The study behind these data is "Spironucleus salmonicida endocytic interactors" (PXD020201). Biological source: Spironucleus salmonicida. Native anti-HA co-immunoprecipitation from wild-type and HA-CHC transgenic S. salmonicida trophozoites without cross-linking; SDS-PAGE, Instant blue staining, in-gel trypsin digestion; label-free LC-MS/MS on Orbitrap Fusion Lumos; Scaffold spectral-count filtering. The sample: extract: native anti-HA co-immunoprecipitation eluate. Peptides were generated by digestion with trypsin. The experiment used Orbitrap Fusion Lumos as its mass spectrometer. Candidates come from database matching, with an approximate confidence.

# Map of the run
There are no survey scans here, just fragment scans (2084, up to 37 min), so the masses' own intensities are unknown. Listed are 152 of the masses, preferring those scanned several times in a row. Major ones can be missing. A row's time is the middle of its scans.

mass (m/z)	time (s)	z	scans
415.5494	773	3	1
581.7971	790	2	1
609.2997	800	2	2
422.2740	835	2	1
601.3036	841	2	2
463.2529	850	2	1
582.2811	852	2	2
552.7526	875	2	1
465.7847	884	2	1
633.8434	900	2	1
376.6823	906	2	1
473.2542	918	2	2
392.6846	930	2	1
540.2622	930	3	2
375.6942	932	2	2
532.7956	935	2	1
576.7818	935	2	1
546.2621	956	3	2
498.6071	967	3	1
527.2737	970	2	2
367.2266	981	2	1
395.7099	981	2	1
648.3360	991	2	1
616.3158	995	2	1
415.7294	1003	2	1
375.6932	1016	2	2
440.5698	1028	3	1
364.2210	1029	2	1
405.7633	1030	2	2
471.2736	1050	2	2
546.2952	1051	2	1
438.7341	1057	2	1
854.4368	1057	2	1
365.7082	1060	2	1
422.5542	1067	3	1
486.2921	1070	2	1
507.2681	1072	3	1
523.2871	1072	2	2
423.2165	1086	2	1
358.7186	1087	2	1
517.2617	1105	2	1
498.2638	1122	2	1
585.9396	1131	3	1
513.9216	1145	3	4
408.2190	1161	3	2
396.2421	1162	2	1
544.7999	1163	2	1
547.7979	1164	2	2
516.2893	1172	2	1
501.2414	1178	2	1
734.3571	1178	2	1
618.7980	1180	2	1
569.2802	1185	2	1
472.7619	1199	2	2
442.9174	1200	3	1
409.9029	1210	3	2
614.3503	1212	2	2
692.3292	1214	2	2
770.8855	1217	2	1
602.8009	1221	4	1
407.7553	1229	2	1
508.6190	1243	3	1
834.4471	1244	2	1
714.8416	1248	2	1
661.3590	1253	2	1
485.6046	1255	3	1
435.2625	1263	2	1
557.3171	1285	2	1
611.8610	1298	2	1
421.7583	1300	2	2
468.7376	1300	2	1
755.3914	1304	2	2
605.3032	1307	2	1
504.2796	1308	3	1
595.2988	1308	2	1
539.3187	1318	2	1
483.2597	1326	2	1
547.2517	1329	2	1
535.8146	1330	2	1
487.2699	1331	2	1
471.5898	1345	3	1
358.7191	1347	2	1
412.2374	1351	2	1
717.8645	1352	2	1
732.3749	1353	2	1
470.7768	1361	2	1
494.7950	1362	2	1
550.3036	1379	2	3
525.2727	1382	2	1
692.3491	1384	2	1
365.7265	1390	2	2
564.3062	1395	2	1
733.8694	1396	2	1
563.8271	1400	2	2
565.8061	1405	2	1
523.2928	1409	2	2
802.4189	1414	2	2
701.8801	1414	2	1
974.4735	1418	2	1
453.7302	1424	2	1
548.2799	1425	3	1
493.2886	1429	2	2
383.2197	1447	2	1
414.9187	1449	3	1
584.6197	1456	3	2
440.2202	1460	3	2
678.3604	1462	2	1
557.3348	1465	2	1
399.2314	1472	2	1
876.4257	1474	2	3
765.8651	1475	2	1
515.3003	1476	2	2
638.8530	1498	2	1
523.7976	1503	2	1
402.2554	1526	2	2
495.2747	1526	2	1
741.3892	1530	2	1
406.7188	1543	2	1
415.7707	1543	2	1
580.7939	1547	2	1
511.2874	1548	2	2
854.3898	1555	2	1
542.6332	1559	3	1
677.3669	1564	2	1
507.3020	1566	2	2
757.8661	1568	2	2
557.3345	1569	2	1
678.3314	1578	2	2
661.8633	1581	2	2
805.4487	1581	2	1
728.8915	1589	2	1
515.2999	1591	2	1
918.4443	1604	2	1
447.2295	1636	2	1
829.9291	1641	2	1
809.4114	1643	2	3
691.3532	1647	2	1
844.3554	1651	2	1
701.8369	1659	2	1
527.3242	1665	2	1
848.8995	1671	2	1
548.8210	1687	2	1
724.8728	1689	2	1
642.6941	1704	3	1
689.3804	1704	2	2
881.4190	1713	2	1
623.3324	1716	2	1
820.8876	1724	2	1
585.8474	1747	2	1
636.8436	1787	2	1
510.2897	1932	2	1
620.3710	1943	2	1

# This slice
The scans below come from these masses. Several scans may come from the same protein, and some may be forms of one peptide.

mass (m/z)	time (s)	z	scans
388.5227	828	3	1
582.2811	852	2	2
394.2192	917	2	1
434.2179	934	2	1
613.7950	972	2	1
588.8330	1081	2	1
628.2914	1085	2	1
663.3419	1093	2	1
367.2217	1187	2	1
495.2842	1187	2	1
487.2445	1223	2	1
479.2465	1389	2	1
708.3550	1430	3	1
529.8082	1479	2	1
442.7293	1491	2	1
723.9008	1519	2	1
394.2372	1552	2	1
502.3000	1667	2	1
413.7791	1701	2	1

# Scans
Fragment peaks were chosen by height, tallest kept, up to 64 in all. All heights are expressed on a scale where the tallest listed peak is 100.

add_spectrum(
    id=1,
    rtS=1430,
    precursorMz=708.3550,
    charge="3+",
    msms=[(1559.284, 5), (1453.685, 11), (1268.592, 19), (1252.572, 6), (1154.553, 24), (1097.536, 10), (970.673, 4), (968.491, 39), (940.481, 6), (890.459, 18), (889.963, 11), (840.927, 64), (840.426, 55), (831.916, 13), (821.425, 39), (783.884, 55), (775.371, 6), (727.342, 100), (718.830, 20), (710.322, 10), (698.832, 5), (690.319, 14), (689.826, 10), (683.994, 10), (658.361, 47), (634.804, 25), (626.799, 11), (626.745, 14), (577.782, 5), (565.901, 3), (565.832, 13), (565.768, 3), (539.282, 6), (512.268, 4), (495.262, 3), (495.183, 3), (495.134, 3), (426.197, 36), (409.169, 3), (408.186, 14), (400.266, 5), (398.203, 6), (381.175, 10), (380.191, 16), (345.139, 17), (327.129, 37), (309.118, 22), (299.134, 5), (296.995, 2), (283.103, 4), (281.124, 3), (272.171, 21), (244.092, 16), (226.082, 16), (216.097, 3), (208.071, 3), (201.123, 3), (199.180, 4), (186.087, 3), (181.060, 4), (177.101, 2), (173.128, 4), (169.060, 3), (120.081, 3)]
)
Peak identities:
m/z 272.17: y2 +PR
m/z 400.27: y3 +K
m/z 658.36: y6 +GSN
m/z 821.43: y7 +Y
m/z 968.49: y8 +F
m/z 1097.54: y9 +E
m/z 1154.55: y10 +G
m/z 577.78: y10^2
m/z 1268.59: y11 +N
m/z 634.80: y11^2
m/z 698.83: y12^2 +Q
m/z 1453.69: y13 +G
m/z 727.34: y13^2
m/z 783.88: y14^2 +L
m/z 840.43: y15^2 +L
m/z 889.96: y16^2 +V
m/z 940.48: y17^2 +T
m/z 244.09: b2 +EN
m/z 345.14: b3 +T
m/z 689.83: y12-H2O^2
m/z 690.32: y12-NH3^2
m/z 718.83: y13-NH3^2
m/z 775.37: y14-NH3^2
m/z 831.92: y15-NH3^2
m/z 226.08: b2-H2O
m/z 327.13: b3-H2O
m/z 426.20: b4-H2O
m/z 539.28: b5-H2O
m/z 216.10: a2
m/z 173.13: internal-TV-CO
m/z 186.09: internal-GQ
m/z 201.12: internal-TV
m/z 120.08: Imm-F
m/z 840.93: y15^2 iso1
m/z 890.46: y16^2 iso1
Proposed peptide: ENTVLLGQNGEFYGSNKPR
P(correct): 99%

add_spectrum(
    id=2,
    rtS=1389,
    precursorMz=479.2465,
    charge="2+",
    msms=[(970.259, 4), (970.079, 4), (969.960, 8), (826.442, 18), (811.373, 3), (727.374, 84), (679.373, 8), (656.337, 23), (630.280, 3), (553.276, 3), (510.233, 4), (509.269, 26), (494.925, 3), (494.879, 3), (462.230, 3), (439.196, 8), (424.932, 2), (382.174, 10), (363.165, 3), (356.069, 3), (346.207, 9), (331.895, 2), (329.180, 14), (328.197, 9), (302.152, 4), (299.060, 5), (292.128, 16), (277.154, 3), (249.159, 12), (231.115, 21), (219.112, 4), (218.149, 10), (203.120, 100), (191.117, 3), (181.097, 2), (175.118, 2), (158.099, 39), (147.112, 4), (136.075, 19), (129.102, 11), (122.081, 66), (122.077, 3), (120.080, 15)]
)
Peak identities:
m/z 147.11: y1 +K
m/z 218.15: y2 +A
m/z 346.21: y3 +Q
m/z 509.27: y4 +Y
m/z 656.34: y5 +F
m/z 727.37: y6 +A
m/z 826.44: y7 +V
m/z 231.12: b2 +MV
m/z 302.15: b3 +A
m/z 811.37: b7
m/z 129.10: y1-H2O
m/z 328.20: y3-H2O
m/z 329.18: y3-NH3
m/z 203.12: a2
m/z 191.12: internal-AF-CO
m/z 219.11: internal-AF
m/z 292.13: internal-YQ
m/z 363.17: internal-YQA
m/z 382.17: internal-AFY
m/z 439.20: internal-FYQ
m/z 510.23: internal-AFYQ
m/z 120.08: Imm-F
m/z 136.08: Imm-Y
Proposed peptide: MVAFYQAK
P(correct): 99%

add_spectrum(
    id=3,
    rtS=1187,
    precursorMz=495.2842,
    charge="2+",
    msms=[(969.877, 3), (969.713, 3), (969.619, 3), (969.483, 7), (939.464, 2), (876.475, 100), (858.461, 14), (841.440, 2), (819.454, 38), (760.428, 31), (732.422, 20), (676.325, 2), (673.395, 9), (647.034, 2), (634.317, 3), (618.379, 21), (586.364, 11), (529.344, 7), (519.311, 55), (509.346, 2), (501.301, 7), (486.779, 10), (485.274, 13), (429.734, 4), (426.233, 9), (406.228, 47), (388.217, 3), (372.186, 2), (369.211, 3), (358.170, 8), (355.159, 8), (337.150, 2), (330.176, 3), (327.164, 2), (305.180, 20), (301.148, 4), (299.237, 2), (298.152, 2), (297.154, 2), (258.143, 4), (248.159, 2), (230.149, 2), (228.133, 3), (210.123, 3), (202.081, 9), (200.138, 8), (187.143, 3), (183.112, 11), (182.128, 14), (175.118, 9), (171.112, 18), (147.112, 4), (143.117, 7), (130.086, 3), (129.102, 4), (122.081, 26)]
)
Peak identities:
m/z 147.11: y1 +K
m/z 248.16: y2 +T
m/z 305.18: y3 +G
m/z 406.23: y4 +T
m/z 519.31: y5 +L
m/z 618.38: y6 +V
m/z 732.42: y7 +N
m/z 819.45: y8 +S
m/z 876.48: y9 +G
m/z 171.11: b2 +LG
m/z 258.14: b3 +S
m/z 372.19: b4 +N
m/z 129.10: y1-H2O
m/z 130.09: y1-NH3
m/z 388.22: y4-H2O
m/z 501.30: y5-H2O
m/z 858.46: y9-H2O
m/z 429.73: y9-H2O^2
m/z 355.16: b4-NH3
m/z 143.12: a2
m/z 230.15: a3
m/z 202.08: internal-SN
m/z 301.15: internal-SNV
m/z 358.17: internal-GSNV
Proposed peptide: LGSNVLTGTK
P(correct): 99%

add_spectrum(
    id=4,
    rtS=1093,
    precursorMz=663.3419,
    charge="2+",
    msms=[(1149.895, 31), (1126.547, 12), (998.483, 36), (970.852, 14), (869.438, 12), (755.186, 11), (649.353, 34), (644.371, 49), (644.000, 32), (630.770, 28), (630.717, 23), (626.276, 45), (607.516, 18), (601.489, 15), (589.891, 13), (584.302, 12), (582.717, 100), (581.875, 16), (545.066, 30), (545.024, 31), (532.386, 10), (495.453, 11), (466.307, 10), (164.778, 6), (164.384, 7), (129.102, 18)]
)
Peak identities:
m/z 649.35: y5
m/z 869.44: y7 +GY
m/z 998.48: y8 +E
m/z 1126.55: y9 +Q
m/z 129.10: y1-H2O
Proposed peptide: AKQEGYPYIEK
P(correct): 90%

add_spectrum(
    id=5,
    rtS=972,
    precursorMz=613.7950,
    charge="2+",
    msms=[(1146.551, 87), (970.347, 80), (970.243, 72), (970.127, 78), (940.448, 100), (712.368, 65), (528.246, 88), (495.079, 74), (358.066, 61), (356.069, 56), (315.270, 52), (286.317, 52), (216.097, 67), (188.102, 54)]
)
Peak identities:
m/z 528.25: y4
m/z 712.37: y6 +AI
m/z 940.45: y8 +NN
m/z 216.10: b2 +NT
m/z 188.10: a2
Proposed peptide: NTANNAIYAM[Oxidation]K
P(correct): 90%

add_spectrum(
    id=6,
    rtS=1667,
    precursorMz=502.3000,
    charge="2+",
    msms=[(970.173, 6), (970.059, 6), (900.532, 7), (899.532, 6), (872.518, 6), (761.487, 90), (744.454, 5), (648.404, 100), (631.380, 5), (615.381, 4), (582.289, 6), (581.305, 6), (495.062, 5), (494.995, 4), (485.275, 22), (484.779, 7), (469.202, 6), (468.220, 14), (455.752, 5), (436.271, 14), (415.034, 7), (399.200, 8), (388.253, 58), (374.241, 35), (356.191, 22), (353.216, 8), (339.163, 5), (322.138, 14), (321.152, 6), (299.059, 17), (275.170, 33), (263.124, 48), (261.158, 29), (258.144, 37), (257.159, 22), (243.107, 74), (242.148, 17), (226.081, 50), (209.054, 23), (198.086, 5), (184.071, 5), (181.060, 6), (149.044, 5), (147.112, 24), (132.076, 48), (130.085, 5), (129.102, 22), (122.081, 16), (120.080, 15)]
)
Peak identities:
m/z 147.11: y1 +K
m/z 275.17: y2 +Q
m/z 388.25: y3 +L
m/z 648.40: y5 +FL
m/z 761.49: y6 +L
m/z 243.11: b2 +NQ
m/z 356.19: b3 +L
m/z 129.10: y1-H2O
m/z 130.09: y1-NH3
m/z 257.16: y2-H2O
m/z 258.14: y2-NH3
m/z 631.38: y5-NH3
m/z 744.45: y6-NH3
m/z 872.52: y7-NH3
m/z 226.08: b2-NH3
m/z 339.16: b3-NH3
m/z 242.15: internal-QL
m/z 261.16: internal-LF
m/z 374.24: internal-LFL
m/z 120.08: Imm-F
Proposed peptide: NQLFLLQK
P(correct): 99%

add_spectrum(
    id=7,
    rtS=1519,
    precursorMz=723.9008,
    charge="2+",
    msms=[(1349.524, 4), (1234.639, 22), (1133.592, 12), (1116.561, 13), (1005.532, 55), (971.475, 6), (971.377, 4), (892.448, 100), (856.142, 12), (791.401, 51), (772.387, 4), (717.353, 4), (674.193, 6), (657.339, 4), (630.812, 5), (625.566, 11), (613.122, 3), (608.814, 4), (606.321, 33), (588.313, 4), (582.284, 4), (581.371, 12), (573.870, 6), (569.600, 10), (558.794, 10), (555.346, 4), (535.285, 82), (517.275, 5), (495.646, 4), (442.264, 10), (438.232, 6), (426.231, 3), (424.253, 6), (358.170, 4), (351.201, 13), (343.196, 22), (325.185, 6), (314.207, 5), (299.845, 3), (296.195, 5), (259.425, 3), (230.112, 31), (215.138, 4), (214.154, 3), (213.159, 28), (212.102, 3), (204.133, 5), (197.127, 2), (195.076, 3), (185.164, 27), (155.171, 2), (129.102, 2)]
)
Peak identities:
m/z 204.13: y2 +GK
m/z 351.20: y3 +F
m/z 438.23: y4 +S
m/z 535.29: y5 +P
m/z 606.32: y6 +A
m/z 791.40: y8 +GQ
m/z 892.45: y9 +T
m/z 1005.53: y10 +L
m/z 1133.59: y11 +Q
m/z 1234.64: y12 +T
m/z 213.16: b2 +VL
m/z 314.21: b3 +T
m/z 442.26: b4 +Q
m/z 555.35: b5 +L
m/z 129.10: y1-H2O
m/z 517.28: y5-H2O
m/z 588.31: y6-H2O
m/z 717.35: y7-NH3
m/z 1116.56: y11-NH3
m/z 608.81: y12-H2O^2
m/z 296.20: b3-H2O
m/z 424.25: b4-H2O
m/z 185.16: a2
m/z 197.13: internal-LT-H2O
m/z 212.10: internal-TQ-H2O
m/z 215.14: internal-LT
m/z 230.11: internal-TQ
m/z 325.19: internal-LTQ-H2O
m/z 343.20: internal-LTQ
m/z 358.17: internal-TGQA
Proposed peptide: VLTQLTGQAPSFGK
P(correct): 99%

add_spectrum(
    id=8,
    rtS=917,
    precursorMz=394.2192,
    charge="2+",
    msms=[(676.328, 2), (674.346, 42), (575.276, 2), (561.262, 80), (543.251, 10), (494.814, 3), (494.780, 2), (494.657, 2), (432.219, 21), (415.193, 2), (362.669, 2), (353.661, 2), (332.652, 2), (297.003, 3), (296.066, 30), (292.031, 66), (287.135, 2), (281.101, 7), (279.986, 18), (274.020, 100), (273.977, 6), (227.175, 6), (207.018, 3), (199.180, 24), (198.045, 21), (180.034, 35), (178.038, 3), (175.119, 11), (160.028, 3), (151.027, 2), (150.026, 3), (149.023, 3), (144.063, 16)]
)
Peak identities:
m/z 175.12: y1 +R
m/z 561.26: y5
m/z 674.35: y6 +I
m/z 227.18: b2 +II
m/z 543.25: y5-H2O
m/z 199.18: a2
Proposed peptide: IIDEAAR
P(correct): 70%
Also possible: IIEDAAR, probability 15%

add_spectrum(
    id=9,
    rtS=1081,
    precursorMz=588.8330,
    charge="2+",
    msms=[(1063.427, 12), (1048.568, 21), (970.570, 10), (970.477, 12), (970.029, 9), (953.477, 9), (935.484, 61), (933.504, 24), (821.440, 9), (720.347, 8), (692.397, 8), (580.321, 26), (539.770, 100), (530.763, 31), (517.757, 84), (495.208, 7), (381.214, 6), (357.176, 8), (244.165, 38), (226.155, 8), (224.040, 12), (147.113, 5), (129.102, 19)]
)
Peak identities:
m/z 147.11: y1 +K
m/z 244.17: y2 +P
m/z 692.40: y6
m/z 821.44: y7 +E
m/z 935.48: y8 +N
m/z 1048.57: y9 +I
m/z 381.21: b6^2
m/z 933.50: b8 +TA
m/z 129.10: y1-H2O
m/z 226.16: y2-H2O
m/z 580.32: precursor-NH3^2
m/z 357.18: internal-INE
Proposed peptide: KINEIYTAPK
P(correct): 99%

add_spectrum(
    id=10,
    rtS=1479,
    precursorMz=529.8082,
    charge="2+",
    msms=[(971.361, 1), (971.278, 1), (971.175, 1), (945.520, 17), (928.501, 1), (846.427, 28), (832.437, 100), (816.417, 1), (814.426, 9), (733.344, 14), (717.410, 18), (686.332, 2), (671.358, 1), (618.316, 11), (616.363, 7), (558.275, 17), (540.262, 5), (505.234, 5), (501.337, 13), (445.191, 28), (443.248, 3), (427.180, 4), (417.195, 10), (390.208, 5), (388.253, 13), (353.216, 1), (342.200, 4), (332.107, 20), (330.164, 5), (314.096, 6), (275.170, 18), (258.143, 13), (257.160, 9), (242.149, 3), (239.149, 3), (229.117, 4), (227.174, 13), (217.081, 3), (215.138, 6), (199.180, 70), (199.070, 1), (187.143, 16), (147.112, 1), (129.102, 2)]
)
Peak identities:
m/z 147.11: y1 +K
m/z 275.17: y2 +Q
m/z 388.25: y3 +I
m/z 501.34: y4 +L
m/z 616.36: y5 +D
m/z 717.41: y6 +T
m/z 832.44: y7 +D
m/z 945.52: y8 +I
m/z 227.17: b2 +LI
m/z 342.20: b3 +D
m/z 443.25: b4 +T
m/z 558.28: b5 +D
m/z 671.36: b6 +L
m/z 129.10: y1-H2O
m/z 257.16: y2-H2O
m/z 258.14: y2-NH3
m/z 814.43: y7-H2O
m/z 928.50: y8-NH3
m/z 540.26: b5-H2O
m/z 199.18: a2
m/z 199.07: internal-DT-H2O
m/z 217.08: internal-DT
m/z 229.12: internal-ID
m/z 242.15: internal-IQ
m/z 314.10: internal-DTD-H2O
m/z 330.16: internal-IDT
m/z 332.11: internal-DTD
m/z 445.19: internal-IDTD
Proposed peptide: LIDTDLIQK
P(correct): 99%

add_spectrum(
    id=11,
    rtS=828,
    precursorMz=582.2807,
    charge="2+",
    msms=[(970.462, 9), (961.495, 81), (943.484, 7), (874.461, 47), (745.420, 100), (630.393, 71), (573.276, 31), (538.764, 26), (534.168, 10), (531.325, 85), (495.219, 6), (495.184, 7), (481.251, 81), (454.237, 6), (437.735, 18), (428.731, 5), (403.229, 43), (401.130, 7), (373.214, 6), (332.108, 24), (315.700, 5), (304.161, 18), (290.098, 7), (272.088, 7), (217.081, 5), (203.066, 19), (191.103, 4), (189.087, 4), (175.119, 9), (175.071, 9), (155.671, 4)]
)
Peak identities:
m/z 175.12: y1 +R
m/z 304.16: y2 +E
m/z 403.23: y3 +V
m/z 531.33: y4 +K
m/z 630.39: y5 +V
m/z 315.70: y5^2
m/z 745.42: y6 +D
m/z 373.21: y6^2
m/z 874.46: y7 +E
m/z 437.74: y7^2
m/z 961.50: y8 +S
m/z 481.25: y8^2
m/z 538.76: y9^2 +D
m/z 203.07: b2 +SD
m/z 290.10: b3 +S
m/z 534.17: b5 +ED
m/z 428.73: y7-H2O^2
m/z 943.48: y8-H2O
m/z 272.09: b3-H2O
m/z 401.13: b4-H2O
m/z 175.07: a2
m/z 573.28: precursor-H2O^2
m/z 189.09: internal-SE-CO
m/z 217.08: internal-SE
m/z 332.11: internal-DSE
Proposed peptide: SDSEDVKVER
P(correct): 99%

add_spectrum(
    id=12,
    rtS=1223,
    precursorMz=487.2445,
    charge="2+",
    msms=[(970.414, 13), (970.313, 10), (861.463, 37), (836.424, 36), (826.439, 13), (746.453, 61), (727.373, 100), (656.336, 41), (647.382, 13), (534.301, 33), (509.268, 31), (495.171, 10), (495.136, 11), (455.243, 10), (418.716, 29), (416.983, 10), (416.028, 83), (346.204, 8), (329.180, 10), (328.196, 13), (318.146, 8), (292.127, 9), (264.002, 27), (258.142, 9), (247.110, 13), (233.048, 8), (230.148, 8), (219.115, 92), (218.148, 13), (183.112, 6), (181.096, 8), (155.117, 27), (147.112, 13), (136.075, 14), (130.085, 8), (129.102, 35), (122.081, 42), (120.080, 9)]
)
Against scan 2, this peptide measures about 16.00 Da heavier. The peaks in common include that scan's y1, y2, y3, y4, y5, y6 and y7. Shifted by that mass: that scan's b2 to 247.11, b3 to 318.15.
Peak identities:
m/z 147.11: y1 +K
m/z 218.15: y2 +A
m/z 346.20: y3 +Q
m/z 509.27: y4 +Y
m/z 656.34: y5 +F
m/z 727.37: y6 +A
m/z 826.44: y7 +V
m/z 247.11: b2 +M[Oxidation]V
m/z 318.15: b3 +A
m/z 129.10: y1-H2O
m/z 130.09: y1-NH3
m/z 328.20: y3-H2O
m/z 329.18: y3-NH3
m/z 183.11: b2-CH4SO
m/z 219.12: a2
m/z 455.24: precursor-CH4SO^2
m/z 292.13: internal-YQ
m/z 120.08: Imm-F
m/z 136.08: Imm-Y
Proposed peptide: M[Oxidation]VAFYQAK
P(correct): 99%

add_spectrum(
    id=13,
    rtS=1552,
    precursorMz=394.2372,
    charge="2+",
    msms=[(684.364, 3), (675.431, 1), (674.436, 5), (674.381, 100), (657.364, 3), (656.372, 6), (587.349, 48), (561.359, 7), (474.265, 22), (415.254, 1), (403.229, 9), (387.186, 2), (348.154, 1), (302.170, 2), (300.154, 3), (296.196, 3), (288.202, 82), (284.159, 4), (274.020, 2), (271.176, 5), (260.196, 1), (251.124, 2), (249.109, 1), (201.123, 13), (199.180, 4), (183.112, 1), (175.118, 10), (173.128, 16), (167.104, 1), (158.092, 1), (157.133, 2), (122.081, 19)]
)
Peak identities:
m/z 175.12: y1 +R
m/z 288.20: y2 +L
m/z 403.23: y3 +D
m/z 474.27: y4 +A
m/z 587.35: y5 +L
m/z 674.38: y6 +S
m/z 201.12: b2 +IS
m/z 158.09: y1-NH3
m/z 271.18: y2-NH3
m/z 656.37: y6-H2O
m/z 183.11: b2-H2O
m/z 296.20: b3-H2O
m/z 173.13: a2
m/z 300.15: internal-LAD
m/z 387.19: internal-SLAD
Proposed peptide: ISLADLR
P(correct): 99%

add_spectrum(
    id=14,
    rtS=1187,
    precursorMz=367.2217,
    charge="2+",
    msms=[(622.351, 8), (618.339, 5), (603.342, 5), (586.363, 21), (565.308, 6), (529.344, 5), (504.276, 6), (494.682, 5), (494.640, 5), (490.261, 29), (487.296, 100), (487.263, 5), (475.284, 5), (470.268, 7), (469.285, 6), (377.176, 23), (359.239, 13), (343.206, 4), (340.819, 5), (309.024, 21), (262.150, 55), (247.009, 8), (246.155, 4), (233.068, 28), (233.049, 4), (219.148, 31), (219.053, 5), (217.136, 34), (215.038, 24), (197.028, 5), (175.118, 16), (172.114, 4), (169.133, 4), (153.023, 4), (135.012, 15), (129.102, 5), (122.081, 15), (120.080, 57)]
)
Peak identities: no ion series assigned
Proposed peptide: no confident match

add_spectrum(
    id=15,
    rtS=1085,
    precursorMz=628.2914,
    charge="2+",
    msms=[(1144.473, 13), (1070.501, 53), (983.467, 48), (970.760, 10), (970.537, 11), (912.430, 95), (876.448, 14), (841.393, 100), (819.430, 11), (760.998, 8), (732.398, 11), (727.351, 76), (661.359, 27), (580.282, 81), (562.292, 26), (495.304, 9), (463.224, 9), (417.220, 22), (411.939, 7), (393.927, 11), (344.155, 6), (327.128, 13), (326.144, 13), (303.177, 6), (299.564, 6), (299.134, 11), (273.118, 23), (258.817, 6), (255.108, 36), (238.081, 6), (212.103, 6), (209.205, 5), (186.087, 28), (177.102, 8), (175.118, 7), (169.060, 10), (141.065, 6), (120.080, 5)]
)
Peak identities:
m/z 175.12: y1 +R
m/z 303.18: y2 +Q
m/z 417.22: y3 +N
m/z 580.28: y4 +Y
m/z 727.35: y5 +F
m/z 841.39: y6 +N
m/z 912.43: y7 +A
m/z 983.47: y8 +A
m/z 1070.50: y9 +S
m/z 186.09: b2 +AN
m/z 273.12: b3 +S
m/z 344.16: b4 +A
m/z 169.06: b2-NH3
m/z 255.11: b3-H2O
m/z 326.14: b4-H2O
m/z 327.13: b4-NH3
m/z 120.08: Imm-F
Proposed peptide: ANSAANFYNQR
P(correct): 99%

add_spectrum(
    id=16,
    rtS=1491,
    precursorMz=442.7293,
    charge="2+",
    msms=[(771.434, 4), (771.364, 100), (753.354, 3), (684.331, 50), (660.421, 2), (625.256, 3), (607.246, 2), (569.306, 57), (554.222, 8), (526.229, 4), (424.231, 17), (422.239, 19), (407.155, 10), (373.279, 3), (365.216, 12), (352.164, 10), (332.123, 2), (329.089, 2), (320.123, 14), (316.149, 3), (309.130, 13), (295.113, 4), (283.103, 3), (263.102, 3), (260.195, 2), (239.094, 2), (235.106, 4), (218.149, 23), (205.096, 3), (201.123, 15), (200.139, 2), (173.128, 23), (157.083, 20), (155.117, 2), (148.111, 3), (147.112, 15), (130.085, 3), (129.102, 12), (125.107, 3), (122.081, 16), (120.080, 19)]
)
Peak identities:
m/z 147.11: y1 +K
m/z 218.15: y2 +A
m/z 365.22: y3 +F
m/z 422.24: y4 +G
m/z 569.31: y5 +F
m/z 684.33: y6 +D
m/z 771.36: y7 +S
m/z 201.12: b2 +LS
m/z 316.15: b3 +D
m/z 129.10: y1-H2O
m/z 130.09: y1-NH3
m/z 200.14: y2-H2O
m/z 753.35: y7-H2O
m/z 173.13: a2
m/z 205.10: internal-FG
m/z 235.11: internal-DF-CO
m/z 263.10: internal-DF
m/z 320.12: internal-DFG
m/z 352.16: internal-FGF
m/z 407.16: internal-SDFG
m/z 120.08: Imm-F
Proposed peptide: LSDFGFAK
P(correct): 99%

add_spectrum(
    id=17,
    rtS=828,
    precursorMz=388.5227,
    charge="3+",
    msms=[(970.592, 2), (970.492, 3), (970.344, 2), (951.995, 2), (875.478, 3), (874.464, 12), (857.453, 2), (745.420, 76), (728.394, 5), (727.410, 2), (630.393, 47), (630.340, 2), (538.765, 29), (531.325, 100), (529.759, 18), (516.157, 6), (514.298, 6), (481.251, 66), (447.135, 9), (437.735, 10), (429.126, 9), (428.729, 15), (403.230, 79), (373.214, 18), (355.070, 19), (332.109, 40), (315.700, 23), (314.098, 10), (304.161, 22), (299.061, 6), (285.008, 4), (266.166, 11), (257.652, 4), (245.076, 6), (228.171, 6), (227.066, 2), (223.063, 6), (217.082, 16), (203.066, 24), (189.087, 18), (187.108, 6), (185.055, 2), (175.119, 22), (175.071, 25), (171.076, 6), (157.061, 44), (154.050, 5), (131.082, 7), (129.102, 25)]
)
Same neutral mass as scan 11, at another charge and at about the same time. Shared peaks include that scan's y5, y5^2, y6, y6^2, y7, y7^2, y8^2 and y9^2.
Peak identities:
m/z 175.12: y1 +R
m/z 304.16: y2 +E
m/z 403.23: y3 +V
m/z 531.33: y4 +K
m/z 266.17: y4^2
m/z 630.39: y5 +V
m/z 315.70: y5^2
m/z 745.42: y6 +D
m/z 373.21: y6^2
m/z 874.46: y7 +E
m/z 437.74: y7^2
m/z 481.25: y8^2 +S
m/z 538.77: y9^2 +D
m/z 203.07: b2 +SD
m/z 514.30: y4-NH3
m/z 257.65: y4-NH3^2
m/z 727.41: y6-H2O
m/z 728.39: y6-NH3
m/z 428.73: y7-H2O^2
m/z 529.76: y9-H2O^2
m/z 185.06: b2-H2O
m/z 516.16: b5-H2O
m/z 175.07: a2
m/z 189.09: internal-SE-CO
m/z 217.08: internal-SE
m/z 227.07: internal-ED-H2O
m/z 228.17: internal-VK
m/z 245.08: internal-ED
m/z 314.10: internal-DSE-H2O
m/z 332.11: internal-DSE
m/z 447.14: internal-DSED
Proposed peptide: SDSEDVKVER
P(correct): 99%

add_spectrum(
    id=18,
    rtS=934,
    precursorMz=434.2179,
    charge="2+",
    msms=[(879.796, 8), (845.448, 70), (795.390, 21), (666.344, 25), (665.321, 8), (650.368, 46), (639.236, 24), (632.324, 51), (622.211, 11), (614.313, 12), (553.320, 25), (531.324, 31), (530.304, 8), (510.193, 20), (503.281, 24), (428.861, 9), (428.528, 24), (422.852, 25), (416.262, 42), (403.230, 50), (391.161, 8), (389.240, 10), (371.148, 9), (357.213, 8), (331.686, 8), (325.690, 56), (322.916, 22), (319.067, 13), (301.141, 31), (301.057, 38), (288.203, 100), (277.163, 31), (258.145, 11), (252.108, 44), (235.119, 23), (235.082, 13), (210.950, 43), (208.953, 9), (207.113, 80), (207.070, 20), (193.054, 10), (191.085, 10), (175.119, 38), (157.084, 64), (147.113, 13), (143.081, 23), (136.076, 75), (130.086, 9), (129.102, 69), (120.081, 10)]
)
Peak identities: no ion series assigned
Proposed peptide: unassigned

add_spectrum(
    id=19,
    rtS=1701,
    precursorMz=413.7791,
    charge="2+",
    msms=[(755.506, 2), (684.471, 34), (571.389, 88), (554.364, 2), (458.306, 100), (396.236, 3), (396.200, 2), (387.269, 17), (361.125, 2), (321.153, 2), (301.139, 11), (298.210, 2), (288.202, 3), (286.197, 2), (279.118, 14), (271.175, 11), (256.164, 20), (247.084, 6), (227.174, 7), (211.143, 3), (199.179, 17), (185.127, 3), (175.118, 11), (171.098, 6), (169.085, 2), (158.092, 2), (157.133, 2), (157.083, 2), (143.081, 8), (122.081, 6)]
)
Peak identities:
m/z 175.12: y1 +R
m/z 288.20: y2 +L
m/z 387.27: y3 +V
m/z 458.31: y4 +A
m/z 571.39: y5 +I
m/z 286.20: y5^2
m/z 684.47: y6 +L
m/z 755.51: y7 +A
m/z 143.08: b2 +AA
m/z 256.16: b3 +L
m/z 158.09: y1-NH3
m/z 271.18: y2-NH3
m/z 554.36: y5-NH3
m/z 157.13: internal-AL-CO
m/z 185.13: internal-AL
m/z 199.18: internal-LI-CO
m/z 227.17: internal-LI
m/z 298.21: internal-ALI
Proposed peptide: AALIAVLR
P(correct): 99%

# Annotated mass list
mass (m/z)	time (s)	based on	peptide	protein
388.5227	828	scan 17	SDSEDVKVER	Uncharacterized protein (V6LVT8)
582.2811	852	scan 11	SDSEDVKVER	Uncharacterized protein (V6LVT8)
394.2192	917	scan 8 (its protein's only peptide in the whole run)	IIDEAAR (uncertain)	Midasin (V6LRF6), if the peptide is right (rests on one peptide)
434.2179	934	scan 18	unlabelled	-
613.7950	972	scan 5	NTANNAIYAM[Oxidation]K	Kinase, AGC PKA (V6LWX2)
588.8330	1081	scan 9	KINEIYTAPK	Galactokinase (V6LCI3)
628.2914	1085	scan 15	ANSAANFYNQR	Galactokinase (V6LCI3)
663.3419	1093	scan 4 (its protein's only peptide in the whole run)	AKQEGYPYIEK	Rubrerythrin 2 (K7RUL0) (rests on one peptide)
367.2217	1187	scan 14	unlabelled	-
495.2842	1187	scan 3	LGSNVLTGTK	Kinase, AGC PKA (V6LWX2)
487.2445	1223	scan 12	M[Oxidation]VAFYQAK	Galactokinase (V6LCI3)
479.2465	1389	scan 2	MVAFYQAK	Galactokinase (V6LCI3)
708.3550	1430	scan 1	ENTVLLGQNGEFYGSNKPR	Uncharacterized protein (V6LVT8)
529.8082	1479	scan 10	LIDTDLIQK	Uncharacterized protein (V6LVT8)
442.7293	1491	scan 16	LSDFGFAK	Kinase, AGC PKA (V6LWX2)
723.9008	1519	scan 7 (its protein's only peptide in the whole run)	VLTQLTGQAPSFGK	Ribosomal protein L11 (V6LTE0) (rests on one peptide)
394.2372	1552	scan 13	ISLADLR	Uncharacterized protein (V6LVT8)
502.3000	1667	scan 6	NQLFLLQK	Uncharacterized protein (V6LVT8)
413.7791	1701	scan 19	AALIAVLR	Uncharacterized protein (V6LVT8)

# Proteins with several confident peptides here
- Scans 1, 6, 10, 11, 13, 17 and 19: 6 peptides of Uncharacterized protein (SS50377_12223, V6LVT8). These scans cover residues 29-37, 123-130, 183-190, 224-233, 278-284 and 345-363 of its 413 residues.
- Scans 2, 9, 12 and 15: 3 peptides of Galactokinase (SS50377_19102, V6LCI3). These scans cover residues 3-12, 246-256 and 459-466 of its 489 residues.
- Scans 3, 5 and 16: 3 peptides of Kinase, AGC PKA (SS50377_10359, V6LWX2). These scans cover residues 34-44, 155-162 and 254-263 of its 342 residues.